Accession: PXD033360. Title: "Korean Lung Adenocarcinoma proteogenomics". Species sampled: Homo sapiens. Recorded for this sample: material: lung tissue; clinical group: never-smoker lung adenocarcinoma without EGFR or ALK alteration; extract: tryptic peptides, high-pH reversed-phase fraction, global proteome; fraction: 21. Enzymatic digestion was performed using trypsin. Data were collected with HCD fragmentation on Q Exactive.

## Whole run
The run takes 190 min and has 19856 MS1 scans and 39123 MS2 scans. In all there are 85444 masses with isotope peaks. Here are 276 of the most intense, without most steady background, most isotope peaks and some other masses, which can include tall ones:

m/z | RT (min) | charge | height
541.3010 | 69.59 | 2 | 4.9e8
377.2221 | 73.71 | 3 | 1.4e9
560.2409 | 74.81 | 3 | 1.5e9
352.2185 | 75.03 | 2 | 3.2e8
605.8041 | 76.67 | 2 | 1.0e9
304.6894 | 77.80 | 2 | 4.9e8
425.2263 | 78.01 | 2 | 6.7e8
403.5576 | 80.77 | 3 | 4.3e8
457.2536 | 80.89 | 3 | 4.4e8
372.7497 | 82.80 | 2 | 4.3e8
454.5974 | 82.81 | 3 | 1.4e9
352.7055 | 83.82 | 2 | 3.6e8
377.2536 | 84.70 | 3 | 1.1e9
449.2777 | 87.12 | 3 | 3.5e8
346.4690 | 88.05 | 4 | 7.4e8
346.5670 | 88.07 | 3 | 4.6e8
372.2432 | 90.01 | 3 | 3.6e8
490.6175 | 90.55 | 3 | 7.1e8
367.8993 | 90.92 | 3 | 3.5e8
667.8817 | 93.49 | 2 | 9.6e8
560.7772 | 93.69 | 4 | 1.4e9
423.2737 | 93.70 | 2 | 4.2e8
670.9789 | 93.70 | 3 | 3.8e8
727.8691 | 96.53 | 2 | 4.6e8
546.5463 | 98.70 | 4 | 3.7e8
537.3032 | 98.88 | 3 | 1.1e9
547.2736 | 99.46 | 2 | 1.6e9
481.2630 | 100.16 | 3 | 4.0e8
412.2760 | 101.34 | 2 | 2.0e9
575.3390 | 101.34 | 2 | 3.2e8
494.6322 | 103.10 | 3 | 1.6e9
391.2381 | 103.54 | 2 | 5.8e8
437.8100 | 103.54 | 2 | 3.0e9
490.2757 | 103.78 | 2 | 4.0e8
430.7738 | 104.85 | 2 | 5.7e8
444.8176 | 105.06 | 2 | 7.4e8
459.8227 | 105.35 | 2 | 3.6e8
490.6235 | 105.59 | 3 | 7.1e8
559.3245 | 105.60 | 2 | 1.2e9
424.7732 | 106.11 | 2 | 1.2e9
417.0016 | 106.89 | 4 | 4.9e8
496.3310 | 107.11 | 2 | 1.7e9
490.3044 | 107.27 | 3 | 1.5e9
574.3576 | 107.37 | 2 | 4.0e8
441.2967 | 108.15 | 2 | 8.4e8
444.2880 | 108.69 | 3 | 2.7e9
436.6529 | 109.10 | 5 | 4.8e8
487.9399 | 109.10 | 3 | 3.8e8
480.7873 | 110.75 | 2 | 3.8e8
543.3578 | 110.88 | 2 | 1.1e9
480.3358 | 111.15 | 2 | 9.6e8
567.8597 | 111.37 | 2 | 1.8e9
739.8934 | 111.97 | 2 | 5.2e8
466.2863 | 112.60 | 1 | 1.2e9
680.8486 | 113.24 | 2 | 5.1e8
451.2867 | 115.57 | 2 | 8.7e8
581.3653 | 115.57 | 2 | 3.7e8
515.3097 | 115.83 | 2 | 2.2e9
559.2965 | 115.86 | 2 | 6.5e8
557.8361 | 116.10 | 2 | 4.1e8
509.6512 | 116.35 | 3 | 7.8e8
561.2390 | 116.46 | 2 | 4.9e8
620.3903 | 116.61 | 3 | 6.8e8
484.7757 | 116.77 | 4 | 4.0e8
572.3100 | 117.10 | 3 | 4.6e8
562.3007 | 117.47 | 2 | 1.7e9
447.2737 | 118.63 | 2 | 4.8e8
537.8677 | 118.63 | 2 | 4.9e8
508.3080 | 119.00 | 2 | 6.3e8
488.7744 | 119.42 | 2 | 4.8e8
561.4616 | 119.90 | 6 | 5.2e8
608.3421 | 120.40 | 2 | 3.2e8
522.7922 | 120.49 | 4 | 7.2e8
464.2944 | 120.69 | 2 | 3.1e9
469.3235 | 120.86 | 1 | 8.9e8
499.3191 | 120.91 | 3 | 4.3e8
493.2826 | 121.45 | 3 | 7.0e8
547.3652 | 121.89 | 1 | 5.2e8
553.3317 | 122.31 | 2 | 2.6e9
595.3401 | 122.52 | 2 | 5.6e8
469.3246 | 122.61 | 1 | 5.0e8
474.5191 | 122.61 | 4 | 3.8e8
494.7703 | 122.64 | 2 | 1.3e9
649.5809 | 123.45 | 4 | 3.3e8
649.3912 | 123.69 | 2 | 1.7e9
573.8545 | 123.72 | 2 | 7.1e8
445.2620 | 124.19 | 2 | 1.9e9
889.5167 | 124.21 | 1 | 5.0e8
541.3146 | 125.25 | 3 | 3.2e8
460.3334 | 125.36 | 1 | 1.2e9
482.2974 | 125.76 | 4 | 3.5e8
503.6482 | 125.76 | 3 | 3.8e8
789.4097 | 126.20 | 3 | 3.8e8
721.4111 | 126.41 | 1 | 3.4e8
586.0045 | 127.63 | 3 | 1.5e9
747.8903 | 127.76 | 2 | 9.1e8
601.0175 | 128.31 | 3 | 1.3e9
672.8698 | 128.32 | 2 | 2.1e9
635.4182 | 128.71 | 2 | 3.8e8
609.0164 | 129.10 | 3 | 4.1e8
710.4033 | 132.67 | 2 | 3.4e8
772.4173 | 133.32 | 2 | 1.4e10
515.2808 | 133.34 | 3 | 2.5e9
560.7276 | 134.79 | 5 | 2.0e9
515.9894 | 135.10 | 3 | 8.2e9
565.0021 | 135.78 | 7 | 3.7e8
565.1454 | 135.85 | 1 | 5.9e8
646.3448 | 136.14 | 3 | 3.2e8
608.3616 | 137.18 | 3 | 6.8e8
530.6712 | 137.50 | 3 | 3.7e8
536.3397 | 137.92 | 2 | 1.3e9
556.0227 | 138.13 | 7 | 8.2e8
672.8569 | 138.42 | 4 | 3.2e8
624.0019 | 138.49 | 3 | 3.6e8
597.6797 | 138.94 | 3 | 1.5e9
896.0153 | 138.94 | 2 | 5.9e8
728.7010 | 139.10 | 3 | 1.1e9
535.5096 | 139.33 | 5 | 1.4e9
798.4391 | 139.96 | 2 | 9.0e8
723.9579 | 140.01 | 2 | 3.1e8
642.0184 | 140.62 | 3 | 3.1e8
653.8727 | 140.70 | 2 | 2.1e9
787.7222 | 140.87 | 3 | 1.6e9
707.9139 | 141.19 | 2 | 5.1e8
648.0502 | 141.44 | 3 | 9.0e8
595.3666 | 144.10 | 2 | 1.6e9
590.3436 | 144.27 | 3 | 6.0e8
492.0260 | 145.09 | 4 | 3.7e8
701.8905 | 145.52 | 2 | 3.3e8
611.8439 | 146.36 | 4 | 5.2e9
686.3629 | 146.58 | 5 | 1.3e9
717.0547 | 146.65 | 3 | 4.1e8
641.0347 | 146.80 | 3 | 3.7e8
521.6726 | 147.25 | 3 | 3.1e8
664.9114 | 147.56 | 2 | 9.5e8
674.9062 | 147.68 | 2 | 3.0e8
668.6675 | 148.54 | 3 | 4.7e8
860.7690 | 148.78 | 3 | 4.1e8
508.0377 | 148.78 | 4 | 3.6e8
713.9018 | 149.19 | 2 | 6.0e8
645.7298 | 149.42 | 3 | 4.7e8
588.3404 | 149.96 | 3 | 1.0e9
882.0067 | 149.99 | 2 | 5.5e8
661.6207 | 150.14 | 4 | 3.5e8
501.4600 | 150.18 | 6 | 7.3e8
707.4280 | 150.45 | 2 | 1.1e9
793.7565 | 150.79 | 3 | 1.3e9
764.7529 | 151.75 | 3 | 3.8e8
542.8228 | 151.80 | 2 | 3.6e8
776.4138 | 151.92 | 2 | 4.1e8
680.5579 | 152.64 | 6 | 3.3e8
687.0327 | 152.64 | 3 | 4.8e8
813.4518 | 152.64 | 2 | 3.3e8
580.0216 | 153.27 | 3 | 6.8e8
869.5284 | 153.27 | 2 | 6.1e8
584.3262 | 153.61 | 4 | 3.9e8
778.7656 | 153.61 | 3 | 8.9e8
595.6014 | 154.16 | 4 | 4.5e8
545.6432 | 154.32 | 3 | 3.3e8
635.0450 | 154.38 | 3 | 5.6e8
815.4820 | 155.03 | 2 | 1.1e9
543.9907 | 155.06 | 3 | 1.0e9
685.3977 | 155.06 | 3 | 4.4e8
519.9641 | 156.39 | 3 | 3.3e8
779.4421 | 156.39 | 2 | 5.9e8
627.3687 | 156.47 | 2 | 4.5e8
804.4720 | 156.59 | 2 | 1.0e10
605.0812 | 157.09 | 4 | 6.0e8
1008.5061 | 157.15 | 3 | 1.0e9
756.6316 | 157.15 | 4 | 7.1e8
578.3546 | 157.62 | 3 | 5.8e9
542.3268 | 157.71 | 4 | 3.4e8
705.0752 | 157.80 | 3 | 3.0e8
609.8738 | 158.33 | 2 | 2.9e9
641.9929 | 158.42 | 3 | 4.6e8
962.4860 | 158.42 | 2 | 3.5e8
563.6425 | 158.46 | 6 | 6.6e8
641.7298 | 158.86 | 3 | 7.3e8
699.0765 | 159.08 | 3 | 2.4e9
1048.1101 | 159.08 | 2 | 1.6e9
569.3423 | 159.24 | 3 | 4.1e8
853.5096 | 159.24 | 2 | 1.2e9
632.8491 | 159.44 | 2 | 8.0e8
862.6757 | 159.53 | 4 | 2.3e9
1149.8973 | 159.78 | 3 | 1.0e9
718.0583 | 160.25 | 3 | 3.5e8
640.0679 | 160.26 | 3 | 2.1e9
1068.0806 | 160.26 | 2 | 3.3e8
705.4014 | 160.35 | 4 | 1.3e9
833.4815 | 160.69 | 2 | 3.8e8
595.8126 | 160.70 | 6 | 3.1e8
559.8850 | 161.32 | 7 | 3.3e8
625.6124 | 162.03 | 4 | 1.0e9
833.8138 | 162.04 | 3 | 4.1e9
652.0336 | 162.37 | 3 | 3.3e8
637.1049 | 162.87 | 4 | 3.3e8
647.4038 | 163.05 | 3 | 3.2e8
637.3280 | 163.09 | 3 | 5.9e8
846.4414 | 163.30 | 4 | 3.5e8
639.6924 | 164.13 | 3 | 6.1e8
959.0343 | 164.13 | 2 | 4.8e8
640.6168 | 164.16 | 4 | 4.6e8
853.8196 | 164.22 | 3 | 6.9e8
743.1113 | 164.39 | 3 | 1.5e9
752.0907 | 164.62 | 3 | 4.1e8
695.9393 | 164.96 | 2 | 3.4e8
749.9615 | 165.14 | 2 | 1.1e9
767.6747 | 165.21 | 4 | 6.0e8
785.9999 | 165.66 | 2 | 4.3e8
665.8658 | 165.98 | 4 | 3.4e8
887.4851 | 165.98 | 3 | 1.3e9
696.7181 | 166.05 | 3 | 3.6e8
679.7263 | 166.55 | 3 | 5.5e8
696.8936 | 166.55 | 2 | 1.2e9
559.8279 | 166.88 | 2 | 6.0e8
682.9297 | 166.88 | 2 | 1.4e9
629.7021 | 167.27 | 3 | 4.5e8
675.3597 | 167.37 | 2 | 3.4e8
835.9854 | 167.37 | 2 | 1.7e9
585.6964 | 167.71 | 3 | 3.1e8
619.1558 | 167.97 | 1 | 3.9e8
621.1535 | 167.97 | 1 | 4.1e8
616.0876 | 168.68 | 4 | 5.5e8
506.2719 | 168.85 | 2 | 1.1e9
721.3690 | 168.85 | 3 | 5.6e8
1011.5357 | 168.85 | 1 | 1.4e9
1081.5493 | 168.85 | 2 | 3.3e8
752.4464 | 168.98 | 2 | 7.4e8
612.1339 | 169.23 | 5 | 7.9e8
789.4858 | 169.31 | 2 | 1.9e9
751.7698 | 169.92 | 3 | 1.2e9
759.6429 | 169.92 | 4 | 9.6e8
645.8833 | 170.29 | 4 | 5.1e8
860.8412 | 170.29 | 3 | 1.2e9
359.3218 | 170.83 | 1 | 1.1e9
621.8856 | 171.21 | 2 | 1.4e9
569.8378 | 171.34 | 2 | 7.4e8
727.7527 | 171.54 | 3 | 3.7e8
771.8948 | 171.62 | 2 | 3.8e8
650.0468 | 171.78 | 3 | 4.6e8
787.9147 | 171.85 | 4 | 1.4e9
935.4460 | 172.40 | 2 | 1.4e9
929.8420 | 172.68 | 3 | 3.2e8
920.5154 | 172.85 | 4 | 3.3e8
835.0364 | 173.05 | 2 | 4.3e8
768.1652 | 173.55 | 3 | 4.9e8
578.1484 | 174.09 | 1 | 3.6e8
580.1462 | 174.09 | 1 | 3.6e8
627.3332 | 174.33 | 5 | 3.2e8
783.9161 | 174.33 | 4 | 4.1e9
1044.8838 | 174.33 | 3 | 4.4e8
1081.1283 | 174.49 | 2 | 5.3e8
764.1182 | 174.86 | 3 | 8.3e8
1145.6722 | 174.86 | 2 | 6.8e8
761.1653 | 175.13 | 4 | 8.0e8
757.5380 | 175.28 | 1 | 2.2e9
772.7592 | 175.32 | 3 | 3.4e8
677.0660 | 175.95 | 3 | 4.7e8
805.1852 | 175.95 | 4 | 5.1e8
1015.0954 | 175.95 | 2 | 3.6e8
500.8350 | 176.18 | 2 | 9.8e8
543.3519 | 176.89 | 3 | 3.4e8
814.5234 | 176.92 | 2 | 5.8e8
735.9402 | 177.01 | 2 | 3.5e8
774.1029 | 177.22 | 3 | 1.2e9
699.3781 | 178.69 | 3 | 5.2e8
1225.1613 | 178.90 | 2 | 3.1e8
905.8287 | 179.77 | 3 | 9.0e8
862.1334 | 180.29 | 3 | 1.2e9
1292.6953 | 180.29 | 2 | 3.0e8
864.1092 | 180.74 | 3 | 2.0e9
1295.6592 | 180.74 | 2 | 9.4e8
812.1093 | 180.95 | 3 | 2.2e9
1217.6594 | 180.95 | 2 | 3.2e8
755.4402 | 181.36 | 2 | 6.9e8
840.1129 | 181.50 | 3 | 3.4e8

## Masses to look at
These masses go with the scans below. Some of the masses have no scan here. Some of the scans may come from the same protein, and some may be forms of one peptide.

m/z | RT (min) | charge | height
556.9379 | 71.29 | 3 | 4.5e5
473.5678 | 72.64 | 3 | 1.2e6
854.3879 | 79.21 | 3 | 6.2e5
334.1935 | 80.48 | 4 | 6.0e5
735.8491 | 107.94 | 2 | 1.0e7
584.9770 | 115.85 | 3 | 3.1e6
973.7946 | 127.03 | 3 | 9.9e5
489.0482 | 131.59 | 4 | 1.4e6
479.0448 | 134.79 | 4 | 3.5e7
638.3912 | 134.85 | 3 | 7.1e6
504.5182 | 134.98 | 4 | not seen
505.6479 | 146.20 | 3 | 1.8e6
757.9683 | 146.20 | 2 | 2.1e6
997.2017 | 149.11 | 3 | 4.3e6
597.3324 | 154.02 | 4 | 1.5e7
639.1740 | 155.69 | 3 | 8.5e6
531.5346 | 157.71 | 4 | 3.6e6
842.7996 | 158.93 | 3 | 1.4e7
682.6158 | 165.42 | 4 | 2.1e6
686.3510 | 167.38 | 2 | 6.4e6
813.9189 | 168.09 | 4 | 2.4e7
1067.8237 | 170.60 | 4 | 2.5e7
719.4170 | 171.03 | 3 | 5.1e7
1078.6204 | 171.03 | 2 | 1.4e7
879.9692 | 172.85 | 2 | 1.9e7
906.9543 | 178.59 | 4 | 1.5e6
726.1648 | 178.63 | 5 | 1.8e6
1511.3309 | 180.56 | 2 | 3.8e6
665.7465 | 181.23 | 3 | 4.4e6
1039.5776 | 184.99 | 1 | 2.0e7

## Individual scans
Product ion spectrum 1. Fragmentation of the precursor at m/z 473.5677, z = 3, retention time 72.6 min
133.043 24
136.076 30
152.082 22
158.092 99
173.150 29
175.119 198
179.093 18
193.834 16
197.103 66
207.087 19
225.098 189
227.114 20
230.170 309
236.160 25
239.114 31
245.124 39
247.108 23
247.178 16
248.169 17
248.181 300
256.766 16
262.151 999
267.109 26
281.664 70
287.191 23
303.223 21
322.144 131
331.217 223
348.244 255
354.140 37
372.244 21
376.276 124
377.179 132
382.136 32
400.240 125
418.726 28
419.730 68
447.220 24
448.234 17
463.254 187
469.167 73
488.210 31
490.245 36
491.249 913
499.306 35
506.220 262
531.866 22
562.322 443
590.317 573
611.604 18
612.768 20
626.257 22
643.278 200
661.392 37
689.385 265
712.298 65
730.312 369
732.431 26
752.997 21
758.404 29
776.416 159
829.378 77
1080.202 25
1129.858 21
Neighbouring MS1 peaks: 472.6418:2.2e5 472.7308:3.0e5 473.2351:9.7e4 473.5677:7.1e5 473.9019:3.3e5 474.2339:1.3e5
Explained peaks: 133.04 is imm C(cam), 158.09 is y1-NH3, 175.12 is y1, 197.10 is SH-CO internal, 207.09 is SH-H2O internal, 225.10 is SH internal, 230.17 is tag ion, 239.11 is HE-CO internal, 245.12 is y2-NH3, 262.15 is y2, 267.11 is HE internal, 303.22 is a1, 322.14 is y5++, 331.22 is b1, 354.14 is SHE internal, 377.18 is y3, 382.14 is HED internal, 448.23 is b6-H2O++, 463.25 is a2, 469.17 is SHED internal, 488.21 is y4-H2O, 491.25 is b2, 506.22 is y4, 562.32 is a3, 590.32 is b3, 626.26 is y5-NH3, 643.28 is y5, 661.39 is a4, 689.39 is b4, 712.30 is y6-H2O, 730.31 is y6, 758.40 is b5-H2O, 776.42 is b5, 829.38 is y7
Suggested sequence: (tmt)-TC(cam)VVSHEDSR (very high)
Protein: Immunoglobulin delta heavy chain (P0DOX3) (or a close relative)

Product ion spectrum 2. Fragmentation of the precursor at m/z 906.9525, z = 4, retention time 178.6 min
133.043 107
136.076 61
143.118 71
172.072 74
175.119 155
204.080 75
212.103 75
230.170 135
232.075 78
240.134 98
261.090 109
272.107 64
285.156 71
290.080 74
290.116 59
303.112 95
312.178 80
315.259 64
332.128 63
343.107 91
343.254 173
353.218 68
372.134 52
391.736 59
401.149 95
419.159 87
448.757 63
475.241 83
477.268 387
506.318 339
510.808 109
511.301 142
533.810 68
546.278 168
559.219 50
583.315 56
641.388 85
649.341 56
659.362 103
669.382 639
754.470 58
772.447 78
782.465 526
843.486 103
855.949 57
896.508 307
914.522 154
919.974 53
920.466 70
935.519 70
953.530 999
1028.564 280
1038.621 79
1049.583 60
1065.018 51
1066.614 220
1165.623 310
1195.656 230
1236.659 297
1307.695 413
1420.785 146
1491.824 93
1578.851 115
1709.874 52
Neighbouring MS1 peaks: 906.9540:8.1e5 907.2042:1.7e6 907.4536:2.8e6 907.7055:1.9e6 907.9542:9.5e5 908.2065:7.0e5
Explained peaks: 133.04 is imm C(cam), 136.08 is imm Y, 172.07 is NG internal, 175.12 is y1, 204.08 is C(cam)A-CO internal, 230.17 is tag ion, 232.08 is C(cam)A internal, 261.09 is ME internal, 272.11 is SAM-H2O internal, 285.16 is LNG internal, 290.08 is EC(cam) internal, 290.12 is SAM internal, 303.11 is C(cam)AA internal, 312.18 is y2, 315.26 is a1, 332.13 is AME internal, 343.25 is b1, 419.16 is SAME internal, 475.24 is y3, 506.32 is b2, 546.28 is y4, 583.32 is y10++, 641.39 is a3, 659.36 is y5, 669.38 is b3, 754.47 is a4, 772.45 is y6, 782.47 is b4, 843.49 is y7, 896.51 is b5, 914.52 is y8, 919.97 is y17++, 935.52 is b6-H2O, 953.53 is b6, 1028.56 is y9, 1038.62 is a7, 1049.58 is b7-NH3, 1066.61 is b7, 1165.62 is y10, 1195.66 is b8, 1236.66 is y11, 1307.70 is y12, 1420.79 is y13, 1491.82 is y14, 1578.85 is y15
Suggested sequence: (tmt)-LYYLNGIEC(cam)AASAMEMSAIAAHNAALLAYHR (very high)
Protein: Prenylcysteine oxidase 1 (PCYOX1, Q9UHG3)

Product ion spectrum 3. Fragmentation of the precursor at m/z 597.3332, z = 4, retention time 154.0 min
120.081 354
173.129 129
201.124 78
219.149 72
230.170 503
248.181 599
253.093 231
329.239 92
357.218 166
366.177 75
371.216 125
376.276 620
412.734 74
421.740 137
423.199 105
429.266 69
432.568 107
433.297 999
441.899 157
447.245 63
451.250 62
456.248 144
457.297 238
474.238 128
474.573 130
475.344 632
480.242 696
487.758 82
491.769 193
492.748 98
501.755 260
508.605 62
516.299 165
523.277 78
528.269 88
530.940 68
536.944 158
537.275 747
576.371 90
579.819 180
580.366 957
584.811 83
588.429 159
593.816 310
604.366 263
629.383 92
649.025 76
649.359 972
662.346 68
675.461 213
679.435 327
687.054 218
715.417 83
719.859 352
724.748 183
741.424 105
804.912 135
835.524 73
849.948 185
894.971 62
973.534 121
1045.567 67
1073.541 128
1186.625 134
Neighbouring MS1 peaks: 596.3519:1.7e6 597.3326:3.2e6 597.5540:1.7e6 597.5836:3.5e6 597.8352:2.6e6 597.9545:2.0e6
Explained peaks: 120.08 is imm F, 230.17 is tag ion, 253.09 is HD internal, 329.24 is b1, 366.18 is IHD internal, 371.22 is b4++, 376.28 is y1, 412.73 is b5-H2O++, 421.74 is b5++, 423.20 is HDLG internal, 433.30 is y2, 441.90 is b9+++, 457.30 is b2, 480.24 is b10+++, 492.75 is b6-H2O++, 501.76 is b6++, 528.27 is b7-H2O++, 536.94 is b12+++, 537.28 is b7++, 576.37 is a3, 580.37 is y3, 584.81 is b8-H2O++, 593.82 is b8++, 604.37 is b3, 662.35 is b9++, 679.44 is y4, 719.86 is b10++, 741.42 is b4, 804.91 is b12++, 835.52 is y6, 894.97 is b14-H2O++, 1073.54 is b7, 1186.63 is b8
Suggested sequence: (tmt)-VQFHTC(cam)AIHDLGVVFGK(tmt) (very high)
Protein: Tensin-1 (TNS1, Q9HBL0)

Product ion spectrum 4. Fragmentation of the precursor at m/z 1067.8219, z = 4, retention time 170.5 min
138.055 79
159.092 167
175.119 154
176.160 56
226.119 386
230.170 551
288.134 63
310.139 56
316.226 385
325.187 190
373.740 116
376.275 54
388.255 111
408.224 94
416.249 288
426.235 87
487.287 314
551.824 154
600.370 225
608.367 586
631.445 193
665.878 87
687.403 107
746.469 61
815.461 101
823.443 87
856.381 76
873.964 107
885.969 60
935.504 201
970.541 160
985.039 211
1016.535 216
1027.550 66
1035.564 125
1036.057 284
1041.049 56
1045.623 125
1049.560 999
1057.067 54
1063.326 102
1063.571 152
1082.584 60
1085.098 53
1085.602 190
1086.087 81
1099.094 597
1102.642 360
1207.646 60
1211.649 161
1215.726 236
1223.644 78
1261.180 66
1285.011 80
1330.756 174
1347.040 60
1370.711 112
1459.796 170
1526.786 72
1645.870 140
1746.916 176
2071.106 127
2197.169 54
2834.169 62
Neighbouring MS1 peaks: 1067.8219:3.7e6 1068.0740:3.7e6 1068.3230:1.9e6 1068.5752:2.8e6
Explained peaks: 159.09 is imm W, 175.12 is y1, 226.12 is PQ internal, 230.17 is tag ion, 288.13 is TW internal, 316.23 is y3++, 325.19 is VPQ internal, 373.74 is y4++, 388.26 is a1, 416.25 is b1, 426.24 is PQVT internal, 487.29 is b2, 551.82 is y8++, 600.37 is b3, 608.37 is y9++, 631.45 is y3, 665.88 is y10++, 687.40 is b4, 746.47 is y4, 815.46 is b5, 823.44 is y12++, 873.96 is y13++, 885.97 is b14++, 935.50 is b15++, 985.04 is b16++, 1016.54 is b7, 1027.55 is y16-NH3++, 1036.06 is y16++, 1041.05 is b17-NH3++, 1045.62 is y7, 1049.56 is b17++, 1063.33 is parent-NH3++++, 1063.57 is parent-NH3++++ isotope, 1099.09 is b18++, 1102.64 is y8, 1211.65 is b20++, 1215.73 is y9, 1261.18 is b21++, 1330.76 is y10, 1459.80 is y11, 1526.79 is b25++, 1645.87 is y12, 1746.92 is y13, 2071.11 is y16, 2197.17 is b18
Suggested sequence: (tmt)-WALSQSNPSALRETVVEVPQVTWEDIGGLEDVK(tmt)R selected as M+1 (very high)
Protein: Transitional endoplasmic reticulum ATPase (VCP, P55072)

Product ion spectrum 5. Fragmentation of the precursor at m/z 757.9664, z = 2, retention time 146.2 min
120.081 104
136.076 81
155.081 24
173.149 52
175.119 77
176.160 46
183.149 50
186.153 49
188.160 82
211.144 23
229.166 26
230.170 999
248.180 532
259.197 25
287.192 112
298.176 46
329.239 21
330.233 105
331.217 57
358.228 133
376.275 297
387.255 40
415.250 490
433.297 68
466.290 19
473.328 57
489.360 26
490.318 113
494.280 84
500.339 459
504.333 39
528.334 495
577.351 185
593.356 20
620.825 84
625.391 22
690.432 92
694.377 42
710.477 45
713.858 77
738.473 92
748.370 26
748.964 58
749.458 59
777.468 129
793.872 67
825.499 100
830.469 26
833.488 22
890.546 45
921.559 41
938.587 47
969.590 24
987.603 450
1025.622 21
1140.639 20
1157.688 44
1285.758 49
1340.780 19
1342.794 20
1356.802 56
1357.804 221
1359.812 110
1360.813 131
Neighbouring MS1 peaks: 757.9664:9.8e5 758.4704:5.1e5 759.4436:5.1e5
Explained peaks: 183.15 is LP-CO internal, 211.14 is LP internal, 230.17 is tag ion, 259.20 is a1, 287.19 is b1, 298.18 is PLS internal, 330.23 is a2, 358.23 is b2, 376.28 is y1, 387.26 is a3, 415.25 is b3, 490.32 is y2, 500.34 is a4, 528.33 is b4, 577.35 is y3, 625.39 is b5, 690.43 is y4, 710.48 is a6, 738.47 is b6, 748.96 is parent-H2O++, 749.46 is parent-NH3++, 777.47 is y5, 825.50 is b7, 890.55 is y6, 938.59 is b8, 969.59 is y7-H2O, 987.60 is y7, 1025.62 is b9
Suggested sequence: (tmt)-GAGLPLSLSNK(tmt) (very high)
Protein: Junctional cadherin 5-associated protein (JCAD, Q9P266)

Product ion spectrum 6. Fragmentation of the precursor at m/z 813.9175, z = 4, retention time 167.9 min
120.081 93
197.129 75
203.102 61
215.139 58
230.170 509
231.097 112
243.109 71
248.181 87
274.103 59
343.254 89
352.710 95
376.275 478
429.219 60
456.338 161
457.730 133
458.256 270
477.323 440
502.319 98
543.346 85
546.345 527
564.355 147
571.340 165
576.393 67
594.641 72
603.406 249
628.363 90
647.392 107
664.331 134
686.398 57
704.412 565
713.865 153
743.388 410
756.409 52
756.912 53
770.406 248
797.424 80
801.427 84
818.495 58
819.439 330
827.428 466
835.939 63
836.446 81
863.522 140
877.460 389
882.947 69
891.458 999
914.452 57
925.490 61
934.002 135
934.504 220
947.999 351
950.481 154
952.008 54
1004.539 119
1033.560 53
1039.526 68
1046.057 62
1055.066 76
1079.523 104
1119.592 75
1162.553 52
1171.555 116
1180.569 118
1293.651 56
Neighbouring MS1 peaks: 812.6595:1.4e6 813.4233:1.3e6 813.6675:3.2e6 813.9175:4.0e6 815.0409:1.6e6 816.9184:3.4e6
Explained peaks: 197.13 is LT-H2O internal, 203.10 is TE-CO internal, 215.14 is LT internal, 230.17 is tag ion, 231.10 is TE internal, 243.11 is NQ internal, 376.28 is y1, 458.26 is b3, 477.32 is y2, 543.35 is a4, 546.35 is y3-H2O, 564.36 is y3, 571.34 is b4, 628.36 is b5, 664.33 is b13++, 713.87 is b14++, 743.39 is b6, 770.41 is b15++, 827.43 is b16++, 882.95 is b17-NH3++, 891.46 is b17++, 914.45 is b9, 948.00 is b18++, 950.48 is y7-CH4SO, 1004.54 is b19++, 1046.06 is b20-H2O++, 1055.07 is b20++, 1079.52 is y8-CH4SO, 1119.59 is b21++, 1171.56 is b12, 1180.57 is y9-CH4SO, 1293.65 is y10-CH4SO
Suggested sequence: (tmt)-GGNIGDGGGAADRVINQILTEM(ox)DGMSTK(tmt) selected as M+1 (moderate); (tmt)-GGNIGDGGGAADRVINQILTEMDGM(ox)STK(tmt) selected as M+1 (very low)
Positional isomers that this scan does not fully resolve.
Protein: Transitional endoplasmic reticulum ATPase (VCP, P55072)

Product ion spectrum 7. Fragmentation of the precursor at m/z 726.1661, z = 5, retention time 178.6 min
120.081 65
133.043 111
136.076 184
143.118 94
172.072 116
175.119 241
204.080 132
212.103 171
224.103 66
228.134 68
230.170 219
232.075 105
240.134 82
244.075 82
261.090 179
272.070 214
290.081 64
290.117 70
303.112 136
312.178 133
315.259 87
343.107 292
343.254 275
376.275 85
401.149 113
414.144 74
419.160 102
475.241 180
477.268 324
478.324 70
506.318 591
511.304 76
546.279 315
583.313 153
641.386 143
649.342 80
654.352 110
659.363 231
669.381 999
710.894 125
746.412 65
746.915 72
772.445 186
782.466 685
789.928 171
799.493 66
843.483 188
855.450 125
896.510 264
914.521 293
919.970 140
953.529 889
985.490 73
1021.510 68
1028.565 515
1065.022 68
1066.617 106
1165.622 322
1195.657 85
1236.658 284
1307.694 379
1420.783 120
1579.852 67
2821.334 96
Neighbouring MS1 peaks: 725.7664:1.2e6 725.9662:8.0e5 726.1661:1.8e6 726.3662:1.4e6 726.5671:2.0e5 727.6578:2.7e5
Explained peaks: 133.04 is imm C(cam), 136.08 is imm Y, 172.07 is NG internal, 175.12 is y1, 204.08 is C(cam)A-CO internal, 228.13 is LN internal, 230.17 is tag ion, 232.08 is C(cam)A internal, 261.09 is ME internal, 272.07 is EC(cam)-H2O internal, 290.08 is EC(cam) internal, 290.12 is SAM internal, 303.11 is C(cam)AA internal, 312.18 is y2, 315.26 is a1, 343.25 is b1, 419.16 is SAME internal, 475.24 is y3, 478.32 is a2, 506.32 is b2, 546.28 is y4, 583.31 is y10++, 641.39 is a3, 654.35 is y12++, 659.36 is y5, 669.38 is b3, 710.89 is y13++, 746.41 is y14++, 746.92 is y14++ isotope, 772.45 is y6, 782.47 is b4, 789.93 is y15++, 843.48 is y7, 855.45 is y16++, 896.51 is b5, 914.52 is y8, 919.97 is y17++, 953.53 is b6, 985.49 is y18++, 1028.57 is y9, 1066.62 is b7, 1165.62 is y10, 1195.66 is b8, 1236.66 is y11, 1307.69 is y12, 1420.78 is y13
Suggested sequence: (tmt)-LYYLNGIEC(cam)AASAMEMSAIAAHNAALLAYHR selected as M+2 (very high)
Protein: Prenylcysteine oxidase 1 (PCYOX1, Q9UHG3)

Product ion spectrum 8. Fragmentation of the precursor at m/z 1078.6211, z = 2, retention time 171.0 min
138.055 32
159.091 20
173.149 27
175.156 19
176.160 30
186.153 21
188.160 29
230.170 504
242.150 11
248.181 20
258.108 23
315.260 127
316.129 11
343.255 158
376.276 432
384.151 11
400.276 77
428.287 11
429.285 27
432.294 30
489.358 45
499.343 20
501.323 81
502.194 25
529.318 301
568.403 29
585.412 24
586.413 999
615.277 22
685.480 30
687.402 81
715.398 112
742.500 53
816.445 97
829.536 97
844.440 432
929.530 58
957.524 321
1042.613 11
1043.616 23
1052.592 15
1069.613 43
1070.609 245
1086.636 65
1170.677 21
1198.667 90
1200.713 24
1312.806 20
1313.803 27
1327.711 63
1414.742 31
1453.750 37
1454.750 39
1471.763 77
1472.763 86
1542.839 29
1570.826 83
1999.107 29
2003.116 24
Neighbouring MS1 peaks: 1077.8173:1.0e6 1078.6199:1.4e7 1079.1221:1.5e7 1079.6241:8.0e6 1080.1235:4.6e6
Explained peaks: 159.09 is imm W, 230.17 is tag ion, 242.15 is IQ internal, 258.11 is QE internal, 315.26 is a1, 316.13 is EW internal, 343.26 is b1, 376.28 is y1, 400.28 is b2, 489.36 is y2, 501.32 is a3, 502.19 is GEWE internal, 529.32 is b3, 568.40 is y3-H2O, 586.41 is y3, 685.48 is y4, 687.40 is a4, 715.40 is b4, 742.50 is y5, 816.45 is a5, 829.54 is y6, 844.44 is b5, 929.53 is a6, 957.52 is b6, 1042.61 is a7, 1052.59 is b7-H2O, 1069.61 is parent-H2O++, 1070.61 is b7, 1086.64 is y8, 1170.68 is a8, 1198.67 is b8, 1312.81 is y10, 1313.80 is y10 isotope, 1327.71 is b9, 1414.74 is b10, 1453.75 is b11-H2O, 1454.75 is b11-H2O isotope, 1471.76 is b11, 1472.76 is b11 isotope, 1542.84 is a12, 1570.83 is b12
Suggested sequence: (tmt)-IGEWELIQESGVPLK(tmt) (very high)
Protein: Ubiquitin carboxyl-terminal hydrolase 5 (USP5, P45974)

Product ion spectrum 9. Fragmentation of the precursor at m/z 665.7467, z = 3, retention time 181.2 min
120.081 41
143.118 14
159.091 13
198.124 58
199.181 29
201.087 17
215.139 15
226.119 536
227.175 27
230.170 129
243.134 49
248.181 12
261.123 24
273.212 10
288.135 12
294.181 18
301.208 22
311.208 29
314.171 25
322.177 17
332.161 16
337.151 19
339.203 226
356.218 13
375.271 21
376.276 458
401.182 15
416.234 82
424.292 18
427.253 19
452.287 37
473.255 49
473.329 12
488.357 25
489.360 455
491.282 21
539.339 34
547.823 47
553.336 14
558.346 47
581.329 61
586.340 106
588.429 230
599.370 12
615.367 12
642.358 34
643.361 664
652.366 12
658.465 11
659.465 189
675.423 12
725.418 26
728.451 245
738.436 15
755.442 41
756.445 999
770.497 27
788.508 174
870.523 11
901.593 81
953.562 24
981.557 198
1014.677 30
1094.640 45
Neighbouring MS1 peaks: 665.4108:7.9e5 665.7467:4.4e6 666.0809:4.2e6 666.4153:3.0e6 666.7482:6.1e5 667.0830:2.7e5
Explained peaks: 198.12 is PQ-CO internal, 199.18 is LL-CO internal, 201.09 is EA internal, 215.14 is LE-CO internal, 226.12 is PQ internal, 227.18 is LL internal, 230.17 is tag ion, 243.13 is LE internal, 273.21 is a1, 301.21 is b1, 314.17 is LEA internal, 339.20 is IPQ internal, 356.22 is LLE internal, 376.28 is y1, 416.23 is b2, 427.25 is LLEA internal, 452.29 is IPQL internal, 473.26 is b3, 489.36 is y2, 558.35 is a4, 581.33 is PQLLE internal, 586.34 is b4, 588.43 is y3, 615.37 is a5, 643.36 is b5, 652.37 is PQLLEA internal, 659.47 is y4, 728.45 is a6, 738.44 is b6-H2O, 756.45 is b6, 770.50 is y5-H2O, 788.51 is y5, 901.59 is y6, 953.56 is a8, 981.56 is b8, 1014.68 is y7, 1094.64 is b9
Suggested sequence: (tmt)-ADGLGIPQLLEAVLK(tmt) (very high)
Protein: Fucose mutarotase (FUOM, A2VDF0)

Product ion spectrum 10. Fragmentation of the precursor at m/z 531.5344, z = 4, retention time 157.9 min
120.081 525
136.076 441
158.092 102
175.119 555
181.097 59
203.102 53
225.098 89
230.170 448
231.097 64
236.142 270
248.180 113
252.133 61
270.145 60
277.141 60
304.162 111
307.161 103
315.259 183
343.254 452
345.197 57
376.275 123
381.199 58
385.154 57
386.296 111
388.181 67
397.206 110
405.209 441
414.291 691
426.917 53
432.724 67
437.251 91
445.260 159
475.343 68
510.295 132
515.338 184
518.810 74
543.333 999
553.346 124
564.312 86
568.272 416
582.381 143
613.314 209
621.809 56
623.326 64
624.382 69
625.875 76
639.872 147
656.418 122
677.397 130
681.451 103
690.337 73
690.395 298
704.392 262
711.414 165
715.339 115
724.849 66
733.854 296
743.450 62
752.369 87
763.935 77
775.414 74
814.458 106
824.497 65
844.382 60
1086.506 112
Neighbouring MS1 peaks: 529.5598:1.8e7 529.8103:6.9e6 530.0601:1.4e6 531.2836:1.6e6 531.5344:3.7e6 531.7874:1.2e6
Explained peaks: 120.08 is imm F, 136.08 is imm Y, 158.09 is y1-NH3, 175.12 is y1, 203.10 is TE-CO internal, 225.10 is SH internal, 230.17 is tag ion, 231.10 is TE internal, 304.16 is y2, 315.26 is a1, 343.25 is b1, 381.20 is SHR internal, 386.30 is a2, 388.18 is y3-NH3, 405.21 is y3, 414.29 is b2, 426.92 is b9+++, 510.30 is b7-NH3++, 515.34 is a3, 518.81 is b7++, 543.33 is b3, 568.27 is y4, 621.81 is y9++, 639.87 is b9++, 656.42 is b4, 690.34 is y10++, 704.39 is b10++, 715.34 is y5, 724.85 is y11-H2O++, 733.85 is y11++, 743.45 is b5, 844.38 is y6, 1086.51 is y8
Suggested sequence: (tmt)-LAEISHRLEEFYTER selected as M+1 (very high)
Protein: Dedicator of cytokinesis protein 6 (DOCK6, Q96HP0)

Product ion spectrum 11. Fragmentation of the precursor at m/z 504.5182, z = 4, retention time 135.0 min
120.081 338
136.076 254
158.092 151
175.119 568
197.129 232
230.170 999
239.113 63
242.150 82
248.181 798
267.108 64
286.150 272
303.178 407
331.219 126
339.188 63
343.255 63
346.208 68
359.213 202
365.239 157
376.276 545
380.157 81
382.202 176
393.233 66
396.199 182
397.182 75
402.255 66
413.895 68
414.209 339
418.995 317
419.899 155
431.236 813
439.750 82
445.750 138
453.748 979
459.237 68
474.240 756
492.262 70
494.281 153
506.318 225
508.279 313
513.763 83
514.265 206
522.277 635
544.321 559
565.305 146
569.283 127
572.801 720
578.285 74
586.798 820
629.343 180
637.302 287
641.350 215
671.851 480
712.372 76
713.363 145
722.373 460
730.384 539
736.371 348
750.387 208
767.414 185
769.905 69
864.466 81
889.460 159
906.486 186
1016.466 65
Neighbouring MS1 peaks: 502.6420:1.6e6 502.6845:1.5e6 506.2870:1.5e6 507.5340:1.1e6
Explained peaks: 136.08 is imm Y, 158.09 is y1-NH3, 175.12 is y1, 230.17 is tag ion, 239.11 is HE-CO internal, 242.15 is LQ internal, 267.11 is HE internal, 286.15 is y2-NH3, 303.18 is y2, 331.22 is a1, 359.21 is b1, 414.21 is y3-NH3, 431.24 is y3, 453.75 is b5++, 474.24 is b2, 513.76 is b6-NH3++, 522.28 is b6++, 544.32 is y4, 578.29 is b7-NH3++, 586.80 is b7++, 637.30 is b3, 671.85 is b9++, 712.37 is y6-H2O, 713.36 is y6-NH3, 730.38 is y6, 736.37 is b10++, 750.39 is b4, 889.46 is b5-NH3, 906.49 is b5
Suggested sequence: (tmt)-EDYLRHEIGELQQR (very high)
Protein: TATA element modulatory factor (TMF1, P82094)

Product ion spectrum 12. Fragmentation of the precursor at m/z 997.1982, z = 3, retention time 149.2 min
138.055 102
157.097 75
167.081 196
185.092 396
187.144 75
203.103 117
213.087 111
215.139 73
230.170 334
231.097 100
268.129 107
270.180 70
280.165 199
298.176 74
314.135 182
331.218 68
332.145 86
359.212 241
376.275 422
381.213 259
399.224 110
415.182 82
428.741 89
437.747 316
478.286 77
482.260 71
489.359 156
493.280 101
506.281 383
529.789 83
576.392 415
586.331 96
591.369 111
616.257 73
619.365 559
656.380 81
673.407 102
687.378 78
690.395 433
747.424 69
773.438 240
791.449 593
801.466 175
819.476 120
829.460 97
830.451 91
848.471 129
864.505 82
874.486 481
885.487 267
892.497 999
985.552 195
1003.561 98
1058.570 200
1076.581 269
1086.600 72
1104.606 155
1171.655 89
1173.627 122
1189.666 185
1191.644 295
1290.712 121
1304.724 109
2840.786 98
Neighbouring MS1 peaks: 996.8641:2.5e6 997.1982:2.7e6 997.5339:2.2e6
Explained peaks: 157.10 is PS-CO internal, 167.08 is PS-H2O internal, 185.09 is PS internal, 187.14 is IT-CO internal, 203.10 is TT internal, 213.09 is TE-H2O internal, 215.14 is IT internal, 230.17 is tag ion, 231.10 is TE internal, 280.17 is PSI-H2O internal, 298.18 is PSI internal, 314.14 is TTE-H2O internal, 331.22 is a1, 332.15 is TTE internal, 359.21 is b1, 376.28 is y1, 399.22 is TPSI internal, 478.29 is a2, 489.36 is y2, 506.28 is b2, 576.39 is y3, 591.37 is a3, 619.37 is b3, 673.41 is y4-NH3, 690.40 is b4, 773.44 is b5-H2O, 791.45 is b5, 801.47 is y5-H2O, 819.48 is y5, 864.51 is a6, 874.49 is b6-H2O, 892.50 is b6, 1003.56 is y7-CH4SO, 1058.57 is b8-H2O, 1076.58 is b8, 1104.61 is y8-CH4SO, 1171.66 is b9-H2O, 1189.67 is b9, 1191.64 is y9-CH4SO, 1290.71 is b10, 1304.72 is y10-CH4SO
Suggested sequence: (tmt)-EFIATTPSITTETISTTM(ox)ENSLK(tmt) (very high)
Protein: Band 4.1-like protein 1 (EPB41L1, Q9H4G0)

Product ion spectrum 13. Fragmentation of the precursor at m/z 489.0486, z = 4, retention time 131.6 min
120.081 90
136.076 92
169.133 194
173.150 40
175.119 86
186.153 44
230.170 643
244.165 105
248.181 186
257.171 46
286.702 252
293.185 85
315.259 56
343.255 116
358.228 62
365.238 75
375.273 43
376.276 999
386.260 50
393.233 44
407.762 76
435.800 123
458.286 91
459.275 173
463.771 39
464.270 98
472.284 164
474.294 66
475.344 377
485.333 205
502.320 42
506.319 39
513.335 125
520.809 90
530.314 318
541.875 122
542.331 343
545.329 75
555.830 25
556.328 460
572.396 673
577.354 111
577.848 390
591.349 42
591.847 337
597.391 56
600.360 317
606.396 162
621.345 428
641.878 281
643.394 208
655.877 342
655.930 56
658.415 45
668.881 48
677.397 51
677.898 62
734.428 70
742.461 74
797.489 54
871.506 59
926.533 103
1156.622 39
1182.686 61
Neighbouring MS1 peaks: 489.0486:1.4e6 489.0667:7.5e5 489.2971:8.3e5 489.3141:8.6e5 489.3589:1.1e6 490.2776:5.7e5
Explained peaks: 230.17 is tag ion, 286.70 is y3++, 315.26 is a1, 343.26 is b1, 376.28 is y1, 407.76 is b5++, 463.77 is b6-NH3++, 472.28 is b6++, 474.29 is b2, 475.34 is y2, 520.81 is b7++, 545.33 is b3, 556.33 is b8++, 572.40 is y3, 591.85 is b9++, 655.88 is b10++, 658.42 is b4, 797.49 is b5-NH3, 926.53 is b6-NH3, 1182.69 is b9
Suggested sequence: (tmt)-LMALREPAAQAPVK(tmt) (very high)
Protein: Immunoglobulin delta heavy chain (P0DOX3) (or a close relative)

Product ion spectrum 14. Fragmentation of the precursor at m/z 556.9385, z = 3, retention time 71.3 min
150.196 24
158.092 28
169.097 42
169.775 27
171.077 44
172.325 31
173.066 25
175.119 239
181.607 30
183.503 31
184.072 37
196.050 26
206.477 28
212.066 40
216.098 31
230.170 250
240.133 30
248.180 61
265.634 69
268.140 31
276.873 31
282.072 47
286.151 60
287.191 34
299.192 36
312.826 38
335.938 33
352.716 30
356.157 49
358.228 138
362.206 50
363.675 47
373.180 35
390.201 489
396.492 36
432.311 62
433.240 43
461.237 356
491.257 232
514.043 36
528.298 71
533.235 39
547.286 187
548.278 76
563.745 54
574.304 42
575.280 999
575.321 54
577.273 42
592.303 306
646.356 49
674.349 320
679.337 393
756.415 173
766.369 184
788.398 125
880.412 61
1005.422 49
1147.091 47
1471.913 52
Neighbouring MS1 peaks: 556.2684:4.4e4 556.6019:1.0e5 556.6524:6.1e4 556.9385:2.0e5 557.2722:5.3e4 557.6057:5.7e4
Explained peaks: 158.09 is y1-NH3, 175.12 is y1, 216.10 is SQ internal, 230.17 is tag ion, 286.15 is y2-NH3, 362.21 is a1, 373.18 is y3-NH3, 390.20 is b1, 433.24 is a2, 461.24 is b2, 491.26 is y4, 547.29 is a3, 575.28 is b3, 592.30 is y5, 646.36 is a4, 674.35 is b4, 679.34 is y6, 766.37 is y7, 788.40 is b5, 880.41 is y8
Suggested sequence: (tmt)-C(cam)ANVNNSSTTSQR selected as M+1 (very high)
Protein: DENN domain-containing protein 4C (DENND4C, Q5VZ89)

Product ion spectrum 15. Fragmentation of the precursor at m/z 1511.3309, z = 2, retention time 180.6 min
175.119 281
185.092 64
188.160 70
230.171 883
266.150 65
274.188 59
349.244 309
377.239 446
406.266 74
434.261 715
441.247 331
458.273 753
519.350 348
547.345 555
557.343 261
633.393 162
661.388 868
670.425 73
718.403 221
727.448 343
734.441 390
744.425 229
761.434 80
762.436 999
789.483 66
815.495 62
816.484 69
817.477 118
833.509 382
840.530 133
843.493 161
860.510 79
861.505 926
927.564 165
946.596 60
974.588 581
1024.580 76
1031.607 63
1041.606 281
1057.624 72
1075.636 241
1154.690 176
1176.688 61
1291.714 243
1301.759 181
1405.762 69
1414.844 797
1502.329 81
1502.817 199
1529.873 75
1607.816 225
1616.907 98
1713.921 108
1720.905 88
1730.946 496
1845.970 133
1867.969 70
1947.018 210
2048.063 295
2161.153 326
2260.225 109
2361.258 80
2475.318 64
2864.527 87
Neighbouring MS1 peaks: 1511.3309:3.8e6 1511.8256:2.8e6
Explained peaks: 175.12 is y1, 185.09 is PS internal, 230.17 is tag ion, 274.19 is y2, 349.24 is a1, 377.24 is b1, 406.27 is a2, 434.26 is b2, 441.25 is y4-NH3, 458.27 is y4, 519.35 is a3, 547.35 is b3, 557.34 is y5, 633.39 is a4, 661.39 is b4, 670.43 is y6, 727.45 is y7, 734.44 is a5, 744.43 is b5-H2O, 762.44 is b5, 833.51 is a6, 840.53 is y8, 843.49 is b6-H2O, 861.51 is b6, 927.56 is y9, 946.60 is a7, 974.59 is b7, 1024.58 is y10-NH3, 1041.61 is y10, 1057.62 is b8-H2O, 1075.64 is b8, 1154.69 is y11, 1176.69 is b9, 1291.71 is b10, 1301.76 is y12, 1405.76 is b11, 1414.84 is y13, 1502.33 is parent-H2O++, 1502.82 is parent-NH3++, 1529.87 is y14, 1607.82 is b13, 1616.91 is y15, 1713.92 is y16-NH3, 1720.91 is b14, 1730.95 is y16, 1845.97 is y17, 1867.97 is b15, 1947.02 is y18, 2048.06 is y19, 2161.15 is y20, 2260.23 is y21, 2361.26 is y22, 2475.32 is y23
Suggested sequence: (tmt)-FGLNTVLTTDNSDLFINSIGIVPSVR (very high)
Protein: Prenylcysteine oxidase 1 (PCYOX1, Q9UHG3)

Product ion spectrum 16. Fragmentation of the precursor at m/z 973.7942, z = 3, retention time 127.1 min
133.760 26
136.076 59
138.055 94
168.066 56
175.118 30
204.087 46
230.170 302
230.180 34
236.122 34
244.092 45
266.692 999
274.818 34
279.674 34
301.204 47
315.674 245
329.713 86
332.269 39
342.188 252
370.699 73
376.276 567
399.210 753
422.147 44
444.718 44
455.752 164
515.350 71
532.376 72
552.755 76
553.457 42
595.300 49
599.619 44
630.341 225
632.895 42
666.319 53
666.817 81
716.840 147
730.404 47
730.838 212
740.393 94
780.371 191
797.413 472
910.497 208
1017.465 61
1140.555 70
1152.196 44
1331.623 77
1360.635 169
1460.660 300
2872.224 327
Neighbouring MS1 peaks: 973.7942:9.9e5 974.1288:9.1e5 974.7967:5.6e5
Explained peaks: 136.08 is imm Y, 230.17 is tag ion, 244.09 is NE internal, 266.69 is y2++, 315.67 is b3++, 342.19 is y3++, 370.70 is y4++, 376.28 is y1, 399.21 is y5++, 422.15 is GGC(triox)R internal, 444.72 is b5++, 455.75 is y6++, 515.35 is y2-NH3, 532.38 is y2, 552.76 is b7++, 630.34 is b3, 666.32 is b9++, 666.82 is b9++ isotope, 730.84 is b10++, 740.39 is y4, 780.37 is b11++, 797.41 is y5, 910.50 is y6, 1017.47 is b6, 1140.56 is y8, 1331.62 is b9, 1360.64 is y10, 1460.66 is b10
Suggested sequence: (tmt)-REDEEESLNEVGYDDIGGC(triox)RK(tmt) (high)
Protein: Transitional endoplasmic reticulum ATPase (VCP, P55072)

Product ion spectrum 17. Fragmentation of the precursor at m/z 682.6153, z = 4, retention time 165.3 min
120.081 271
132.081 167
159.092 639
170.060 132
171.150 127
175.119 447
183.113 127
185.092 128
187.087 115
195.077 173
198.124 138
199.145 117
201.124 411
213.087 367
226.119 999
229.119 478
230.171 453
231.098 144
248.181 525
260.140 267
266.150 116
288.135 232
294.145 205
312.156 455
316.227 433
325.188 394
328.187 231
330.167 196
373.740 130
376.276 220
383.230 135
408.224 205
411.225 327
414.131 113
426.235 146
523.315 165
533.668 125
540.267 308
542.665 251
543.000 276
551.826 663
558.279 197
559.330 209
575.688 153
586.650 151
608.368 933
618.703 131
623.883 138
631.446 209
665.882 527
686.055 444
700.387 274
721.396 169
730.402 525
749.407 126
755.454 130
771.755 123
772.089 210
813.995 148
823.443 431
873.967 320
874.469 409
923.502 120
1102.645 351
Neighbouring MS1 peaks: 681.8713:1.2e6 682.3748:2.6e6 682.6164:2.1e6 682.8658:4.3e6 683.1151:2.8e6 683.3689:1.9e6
Explained peaks: 159.09 is imm W, 171.15 is VV-CO internal, 175.12 is y1, 183.11 is TV-H2O internal, 198.12 is PQ-CO internal, 199.15 is VV internal, 201.12 is TV internal, 213.09 is b2-H2O, 226.12 is PQ internal, 229.12 is VE internal, 230.17 is tag ion, 231.10 is b2, 260.14 is TW-CO internal, 288.14 is TW internal, 312.16 is b3-H2O, 316.23 is y3++, 325.19 is VPQ internal, 328.19 is VVE internal, 330.17 is b3, 373.74 is y4++, 411.23 is b4-H2O, 426.24 is PQVT internal, 523.32 is y7++, 540.27 is b5-H2O, 551.83 is y8++, 558.28 is b5, 608.37 is y9++, 631.45 is y3, 665.88 is y10++, 721.40 is y11-H2O++, 730.40 is y11++, 823.44 is y12++, 873.97 is y13++, 874.47 is y13++ isotope, 923.50 is y14++, 1102.65 is y8
Suggested sequence: ETVVEVPQVTWEDIGGLEDVK(tmt)R (very high)
Protein: Transitional endoplasmic reticulum ATPase (VCP, P55072)

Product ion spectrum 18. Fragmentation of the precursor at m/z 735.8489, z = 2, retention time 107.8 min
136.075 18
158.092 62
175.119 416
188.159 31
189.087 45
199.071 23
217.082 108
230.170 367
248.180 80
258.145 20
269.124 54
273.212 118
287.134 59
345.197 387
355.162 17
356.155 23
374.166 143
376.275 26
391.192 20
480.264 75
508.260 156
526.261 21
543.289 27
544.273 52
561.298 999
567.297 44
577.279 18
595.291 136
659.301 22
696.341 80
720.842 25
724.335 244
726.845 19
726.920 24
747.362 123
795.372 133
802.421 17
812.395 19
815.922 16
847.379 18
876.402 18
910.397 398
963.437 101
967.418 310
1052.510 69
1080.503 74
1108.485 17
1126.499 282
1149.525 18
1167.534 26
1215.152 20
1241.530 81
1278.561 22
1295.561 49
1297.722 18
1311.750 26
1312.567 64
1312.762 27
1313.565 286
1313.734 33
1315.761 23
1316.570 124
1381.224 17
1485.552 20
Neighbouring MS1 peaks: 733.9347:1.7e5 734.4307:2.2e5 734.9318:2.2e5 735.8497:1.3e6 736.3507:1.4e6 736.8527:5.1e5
Explained peaks: 136.08 is imm Y, 158.09 is y1-NH3, 175.12 is y1, 189.09 is SE-CO internal, 199.07 is SE-H2O internal, 217.08 is SE internal, 230.17 is tag ion, 258.15 is GLS internal, 287.13 is y2-NH3, 345.20 is b1, 374.17 is y3-NH3, 391.19 is y3, 480.26 is a2, 508.26 is b2, 543.29 is y5-H2O, 544.27 is y5-NH3, 561.30 is y5, 567.30 is a3, 577.28 is b3-H2O, 595.29 is b3, 659.30 is y6-NH3, 696.34 is a4, 724.34 is b4, 726.85 is parent-H2O++, 747.36 is y7, 795.37 is b5, 876.40 is y8, 910.40 is b6, 963.44 is y9, 967.42 is b7, 1052.51 is a8, 1080.50 is b8, 1108.49 is y10-H2O, 1126.50 is y10, 1149.53 is b9-H2O, 1167.53 is b9, 1278.56 is b10-H2O
Suggested sequence: (tmt)-DYSEADGLSER (very high)
Protein: Band 4.1-like protein 1 (EPB41L1, Q9H4G0)

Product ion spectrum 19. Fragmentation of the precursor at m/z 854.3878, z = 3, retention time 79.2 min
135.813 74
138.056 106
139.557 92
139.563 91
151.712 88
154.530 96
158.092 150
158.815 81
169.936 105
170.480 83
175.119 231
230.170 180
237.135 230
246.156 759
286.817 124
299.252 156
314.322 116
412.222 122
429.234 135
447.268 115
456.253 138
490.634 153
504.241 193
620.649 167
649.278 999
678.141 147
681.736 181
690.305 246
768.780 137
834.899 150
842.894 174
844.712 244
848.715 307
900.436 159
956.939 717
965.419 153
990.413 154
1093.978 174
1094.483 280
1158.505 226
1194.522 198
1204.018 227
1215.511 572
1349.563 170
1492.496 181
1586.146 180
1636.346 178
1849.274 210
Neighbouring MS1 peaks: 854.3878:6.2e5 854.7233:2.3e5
Explained peaks: -
Suggested sequence: unknown

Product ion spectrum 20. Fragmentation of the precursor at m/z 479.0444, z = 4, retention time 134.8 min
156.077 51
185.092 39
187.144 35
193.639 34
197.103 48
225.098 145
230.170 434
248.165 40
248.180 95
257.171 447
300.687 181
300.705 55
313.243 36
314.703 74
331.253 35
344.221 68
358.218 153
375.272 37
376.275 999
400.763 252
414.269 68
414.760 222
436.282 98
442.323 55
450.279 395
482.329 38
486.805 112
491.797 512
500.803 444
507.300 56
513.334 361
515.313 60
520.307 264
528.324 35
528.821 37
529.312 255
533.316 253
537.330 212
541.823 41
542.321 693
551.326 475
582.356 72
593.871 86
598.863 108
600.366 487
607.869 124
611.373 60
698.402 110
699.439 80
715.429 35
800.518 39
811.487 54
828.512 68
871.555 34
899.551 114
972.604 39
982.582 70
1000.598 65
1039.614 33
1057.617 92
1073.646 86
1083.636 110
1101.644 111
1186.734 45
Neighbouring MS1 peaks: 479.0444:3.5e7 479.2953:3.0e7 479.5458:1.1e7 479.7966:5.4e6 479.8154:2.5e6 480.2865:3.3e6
Explained peaks: 193.64 is b1++, 197.10 is SH-CO internal, 225.10 is SH internal, 230.17 is tag ion, 257.17 is y2++, 300.69 is y3++, 314.70 is b3++, 358.22 is b4++, 376.28 is y1, 414.76 is b5++, 450.28 is b6++, 482.33 is b2-NH3, 491.80 is b7-H2O++, 500.80 is b7++, 513.33 is y2, 542.32 is b8-H2O++, 551.33 is b8++, 582.36 is y3-H2O, 598.86 is b9-H2O++, 600.37 is y3, 607.87 is b9++, 611.37 is b3-NH3, 698.40 is b4-NH3, 699.44 is y4, 715.43 is b4, 800.52 is a5, 811.49 is b5-NH3, 828.51 is b5, 871.56 is a6, 899.55 is b6, 972.60 is a7, 982.58 is b7-H2O, 1000.60 is b7, 1073.65 is a8, 1083.64 is b8-H2O, 1101.64 is b8
Suggested sequence: (tmt)-RLESIATTLVSHK(tmt) (very high)
Protein: Rabankyrin-5 (ANKFY1, Q9P2R3)

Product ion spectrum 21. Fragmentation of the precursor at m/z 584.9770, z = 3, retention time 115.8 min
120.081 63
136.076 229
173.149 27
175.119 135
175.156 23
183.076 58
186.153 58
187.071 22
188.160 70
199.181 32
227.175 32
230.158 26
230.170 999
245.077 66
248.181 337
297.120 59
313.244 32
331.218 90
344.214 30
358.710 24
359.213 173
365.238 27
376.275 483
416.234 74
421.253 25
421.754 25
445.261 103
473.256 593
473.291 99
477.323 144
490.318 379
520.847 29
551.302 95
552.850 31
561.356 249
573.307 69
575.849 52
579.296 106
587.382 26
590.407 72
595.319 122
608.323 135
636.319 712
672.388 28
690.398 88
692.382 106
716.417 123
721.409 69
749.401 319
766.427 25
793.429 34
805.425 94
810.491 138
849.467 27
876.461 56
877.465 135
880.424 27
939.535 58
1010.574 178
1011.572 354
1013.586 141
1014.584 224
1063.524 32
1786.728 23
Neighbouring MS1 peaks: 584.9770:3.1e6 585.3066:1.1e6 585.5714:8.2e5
Explained peaks: 136.08 is imm Y, 187.07 is AD internal, 230.17 is tag ion, 245.08 is DE internal, 344.21 is b1, 376.28 is y1, 445.26 is a2, 473.26 is b2, 473.29 is y2-NH3, 490.32 is y2, 561.36 is y3, 579.30 is parent-NH3+++, 608.32 is a3, 636.32 is b3, 672.39 is y4-H2O, 690.40 is y4, 721.41 is a4, 749.40 is b4, 805.43 is y5, 849.47 is a5, 876.46 is y6, 877.47 is b5, 1063.52 is b7
Suggested sequence: (tmt)-NEYLQADEANK(tmt) (very high)
Protein: E3 ubiquitin-protein ligase RNF14 (RNF14, Q9UBS8)

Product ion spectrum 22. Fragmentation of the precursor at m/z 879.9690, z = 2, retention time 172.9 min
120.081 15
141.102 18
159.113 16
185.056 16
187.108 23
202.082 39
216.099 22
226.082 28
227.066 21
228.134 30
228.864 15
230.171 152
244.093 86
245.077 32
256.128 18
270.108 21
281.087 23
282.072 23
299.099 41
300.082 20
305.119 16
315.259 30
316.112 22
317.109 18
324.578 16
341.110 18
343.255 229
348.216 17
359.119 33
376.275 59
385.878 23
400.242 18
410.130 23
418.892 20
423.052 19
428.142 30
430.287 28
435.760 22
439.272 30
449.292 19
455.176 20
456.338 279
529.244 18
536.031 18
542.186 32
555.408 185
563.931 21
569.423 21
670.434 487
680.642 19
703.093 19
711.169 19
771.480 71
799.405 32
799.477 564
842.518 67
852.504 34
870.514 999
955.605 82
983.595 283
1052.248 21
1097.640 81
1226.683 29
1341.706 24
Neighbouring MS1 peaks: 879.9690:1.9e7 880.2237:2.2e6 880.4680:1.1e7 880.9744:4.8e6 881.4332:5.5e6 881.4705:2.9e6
Explained peaks: 159.11 is SV-CO internal, 187.11 is SV internal, 202.08 is NS internal, 216.10 is NE-CO internal, 226.08 is NE-H2O internal, 227.07 is DE-H2O internal, 228.13 is IN internal, 230.17 is tag ion, 244.09 is NE internal, 245.08 is DE internal, 299.10 is DNS-H2O internal, 315.26 is a1, 316.11 is DEA internal, 317.11 is DNS internal, 341.11 is NED-H2O internal, 343.26 is b1, 359.12 is NED internal, 456.34 is b2, 555.41 is b3, 670.43 is b4, 771.48 is a5, 799.48 is b5, 842.52 is a6, 852.50 is b6-H2O, 870.51 is b6, 955.61 is a7, 983.60 is b7, 1097.64 is b8, 1226.68 is b9, 1341.71 is b10
Suggested sequence: (tmt)-LIVDEAINEDNSVV (very high)
Protein: Transitional endoplasmic reticulum ATPase (VCP, P55072)

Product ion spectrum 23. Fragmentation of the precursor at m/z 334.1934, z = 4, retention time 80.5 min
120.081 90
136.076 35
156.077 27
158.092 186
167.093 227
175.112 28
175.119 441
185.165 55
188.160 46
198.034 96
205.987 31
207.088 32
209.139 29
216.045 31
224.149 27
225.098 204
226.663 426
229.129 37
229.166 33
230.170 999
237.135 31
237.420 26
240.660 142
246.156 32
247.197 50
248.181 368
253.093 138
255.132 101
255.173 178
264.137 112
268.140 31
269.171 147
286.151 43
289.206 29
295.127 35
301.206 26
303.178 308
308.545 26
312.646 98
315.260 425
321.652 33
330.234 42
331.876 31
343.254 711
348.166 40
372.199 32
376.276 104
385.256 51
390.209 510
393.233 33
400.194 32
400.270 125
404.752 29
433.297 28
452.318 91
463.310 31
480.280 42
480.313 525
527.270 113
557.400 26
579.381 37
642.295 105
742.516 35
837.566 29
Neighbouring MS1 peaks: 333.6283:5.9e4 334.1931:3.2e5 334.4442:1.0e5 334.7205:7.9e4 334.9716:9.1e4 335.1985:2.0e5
Explained peaks: 158.09 is y1-NH3, 175.12 is y1, 207.09 is HS-H2O internal, 209.14 is HV-CO internal, 225.10 is HS internal, 229.13 is y2-NH3, 230.17 is tag ion, 237.14 is HV internal, 240.66 is b2++, 246.16 is y2, 253.09 is DH internal, 255.13 is y5-H2O++, 264.14 is y5++, 286.15 is y3-NH3, 303.18 is y3, 312.65 is y6-H2O++, 315.26 is a1, 321.65 is y6++, 343.25 is b1, 372.20 is y4-H2O, 390.21 is y4, 452.32 is a2, 480.31 is b2, 527.27 is y5, 579.38 is b3, 642.30 is y6
Suggested sequence: (tmt)-IHVIDHSGAR (very high)
Protein: Tubulin-folding cofactor B (TBCB, Q99426)

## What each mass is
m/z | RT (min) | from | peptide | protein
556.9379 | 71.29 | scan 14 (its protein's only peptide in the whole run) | (tmt)-C(cam)ANVNNSSTTSQR selected as M+1 | DENND4C (rests on one peptide)
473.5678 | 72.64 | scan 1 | (tmt)-TC(cam)VVSHEDSR | Immunoglobulin delta heavy chain (P0DOX3) (or a close relative)
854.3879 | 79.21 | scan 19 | unassigned | -
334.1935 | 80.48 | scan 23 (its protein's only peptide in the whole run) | (tmt)-IHVIDHSGAR | TBCB (rests on one peptide)
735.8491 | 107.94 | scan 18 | (tmt)-DYSEADGLSER | EPB41L1
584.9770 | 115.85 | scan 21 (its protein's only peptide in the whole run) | (tmt)-NEYLQADEANK(tmt) | RNF14 (rests on one peptide)
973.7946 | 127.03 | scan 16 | (tmt)-REDEEESLNEVGYDDIGGC(triox)RK(tmt) | VCP
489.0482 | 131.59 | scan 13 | (tmt)-LMALREPAAQAPVK(tmt) | Immunoglobulin delta heavy chain (P0DOX3) (or a close relative)
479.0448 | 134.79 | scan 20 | (tmt)-RLESIATTLVSHK(tmt) | ANKFY1
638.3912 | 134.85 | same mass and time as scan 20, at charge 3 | (tmt)-RLESIATTLVSHK(tmt) | ANKFY1
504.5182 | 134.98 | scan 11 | (tmt)-EDYLRHEIGELQQR | TMF1
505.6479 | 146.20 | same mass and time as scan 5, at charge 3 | (tmt)-GAGLPLSLSNK(tmt) | JCAD
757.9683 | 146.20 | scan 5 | (tmt)-GAGLPLSLSNK(tmt) | JCAD
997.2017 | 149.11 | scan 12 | (tmt)-EFIATTPSITTETISTTM(ox)ENSLK(tmt) | EPB41L1
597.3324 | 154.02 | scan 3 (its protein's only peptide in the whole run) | (tmt)-VQFHTC(cam)AIHDLGVVFGK(tmt) | TNS1 (rests on one peptide)
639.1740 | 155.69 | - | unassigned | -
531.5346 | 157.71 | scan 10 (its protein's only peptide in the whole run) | (tmt)-LAEISHRLEEFYTER selected as M+1 | DOCK6 (rests on one peptide)
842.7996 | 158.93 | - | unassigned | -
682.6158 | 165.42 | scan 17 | ETVVEVPQVTWEDIGGLEDVK(tmt)R | VCP
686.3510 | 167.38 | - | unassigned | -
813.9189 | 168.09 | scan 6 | (tmt)-GGNIGDGGGAADRVINQILTEM(ox)DGMSTK(tmt) selected as M+1 (site uncertain) | VCP
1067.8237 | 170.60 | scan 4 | (tmt)-WALSQSNPSALRETVVEVPQVTWEDIGGLEDVK(tmt)R selected as M+1 | VCP
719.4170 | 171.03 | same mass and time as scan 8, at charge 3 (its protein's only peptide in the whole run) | (tmt)-IGEWELIQESGVPLK(tmt) | USP5 (rests on one peptide)
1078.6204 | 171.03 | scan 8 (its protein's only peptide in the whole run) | (tmt)-IGEWELIQESGVPLK(tmt) | USP5 (rests on one peptide)
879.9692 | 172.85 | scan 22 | (tmt)-LIVDEAINEDNSVV | VCP
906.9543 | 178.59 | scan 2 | (tmt)-LYYLNGIEC(cam)AASAMEMSAIAAHNAALLAYHR | PCYOX1
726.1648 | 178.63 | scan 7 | (tmt)-LYYLNGIEC(cam)AASAMEMSAIAAHNAALLAYHR selected as M+2 | PCYOX1
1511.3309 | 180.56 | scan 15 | (tmt)-FGLNTVLTTDNSDLFINSIGIVPSVR | PCYOX1
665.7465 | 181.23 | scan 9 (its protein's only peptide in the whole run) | (tmt)-ADGLGIPQLLEAVLK(tmt) | FUOM (rests on one peptide)
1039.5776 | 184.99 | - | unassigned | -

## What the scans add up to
- Scans 1 and 13: 2 peptides of Immunoglobulin delta heavy chain (P0DOX3). These scans cover residues 390-403 and 483-492 of its 512 residues. Each could also come from a close relative.
- Scans 2, 7 and 15: 2 peptides of Prenylcysteine oxidase 1 (PCYOX1, Q9UHG3). These scans cover residues 365-390 and 454-484 of its 505 residues.
- Scans 4, 6, 16, 17 and 22: 5 peptides of Transitional endoplasmic reticulum ATPase (VCP, P55072). These scans cover residues 26-39, 191-211, 454-487 and 587-614 of its 806 residues.
- Scans 12 and 18: 2 peptides of Band 4.1-like protein 1 (EPB41L1, Q9H4G0). These scans cover residues 67-77 and 739-761 of its 881 residues.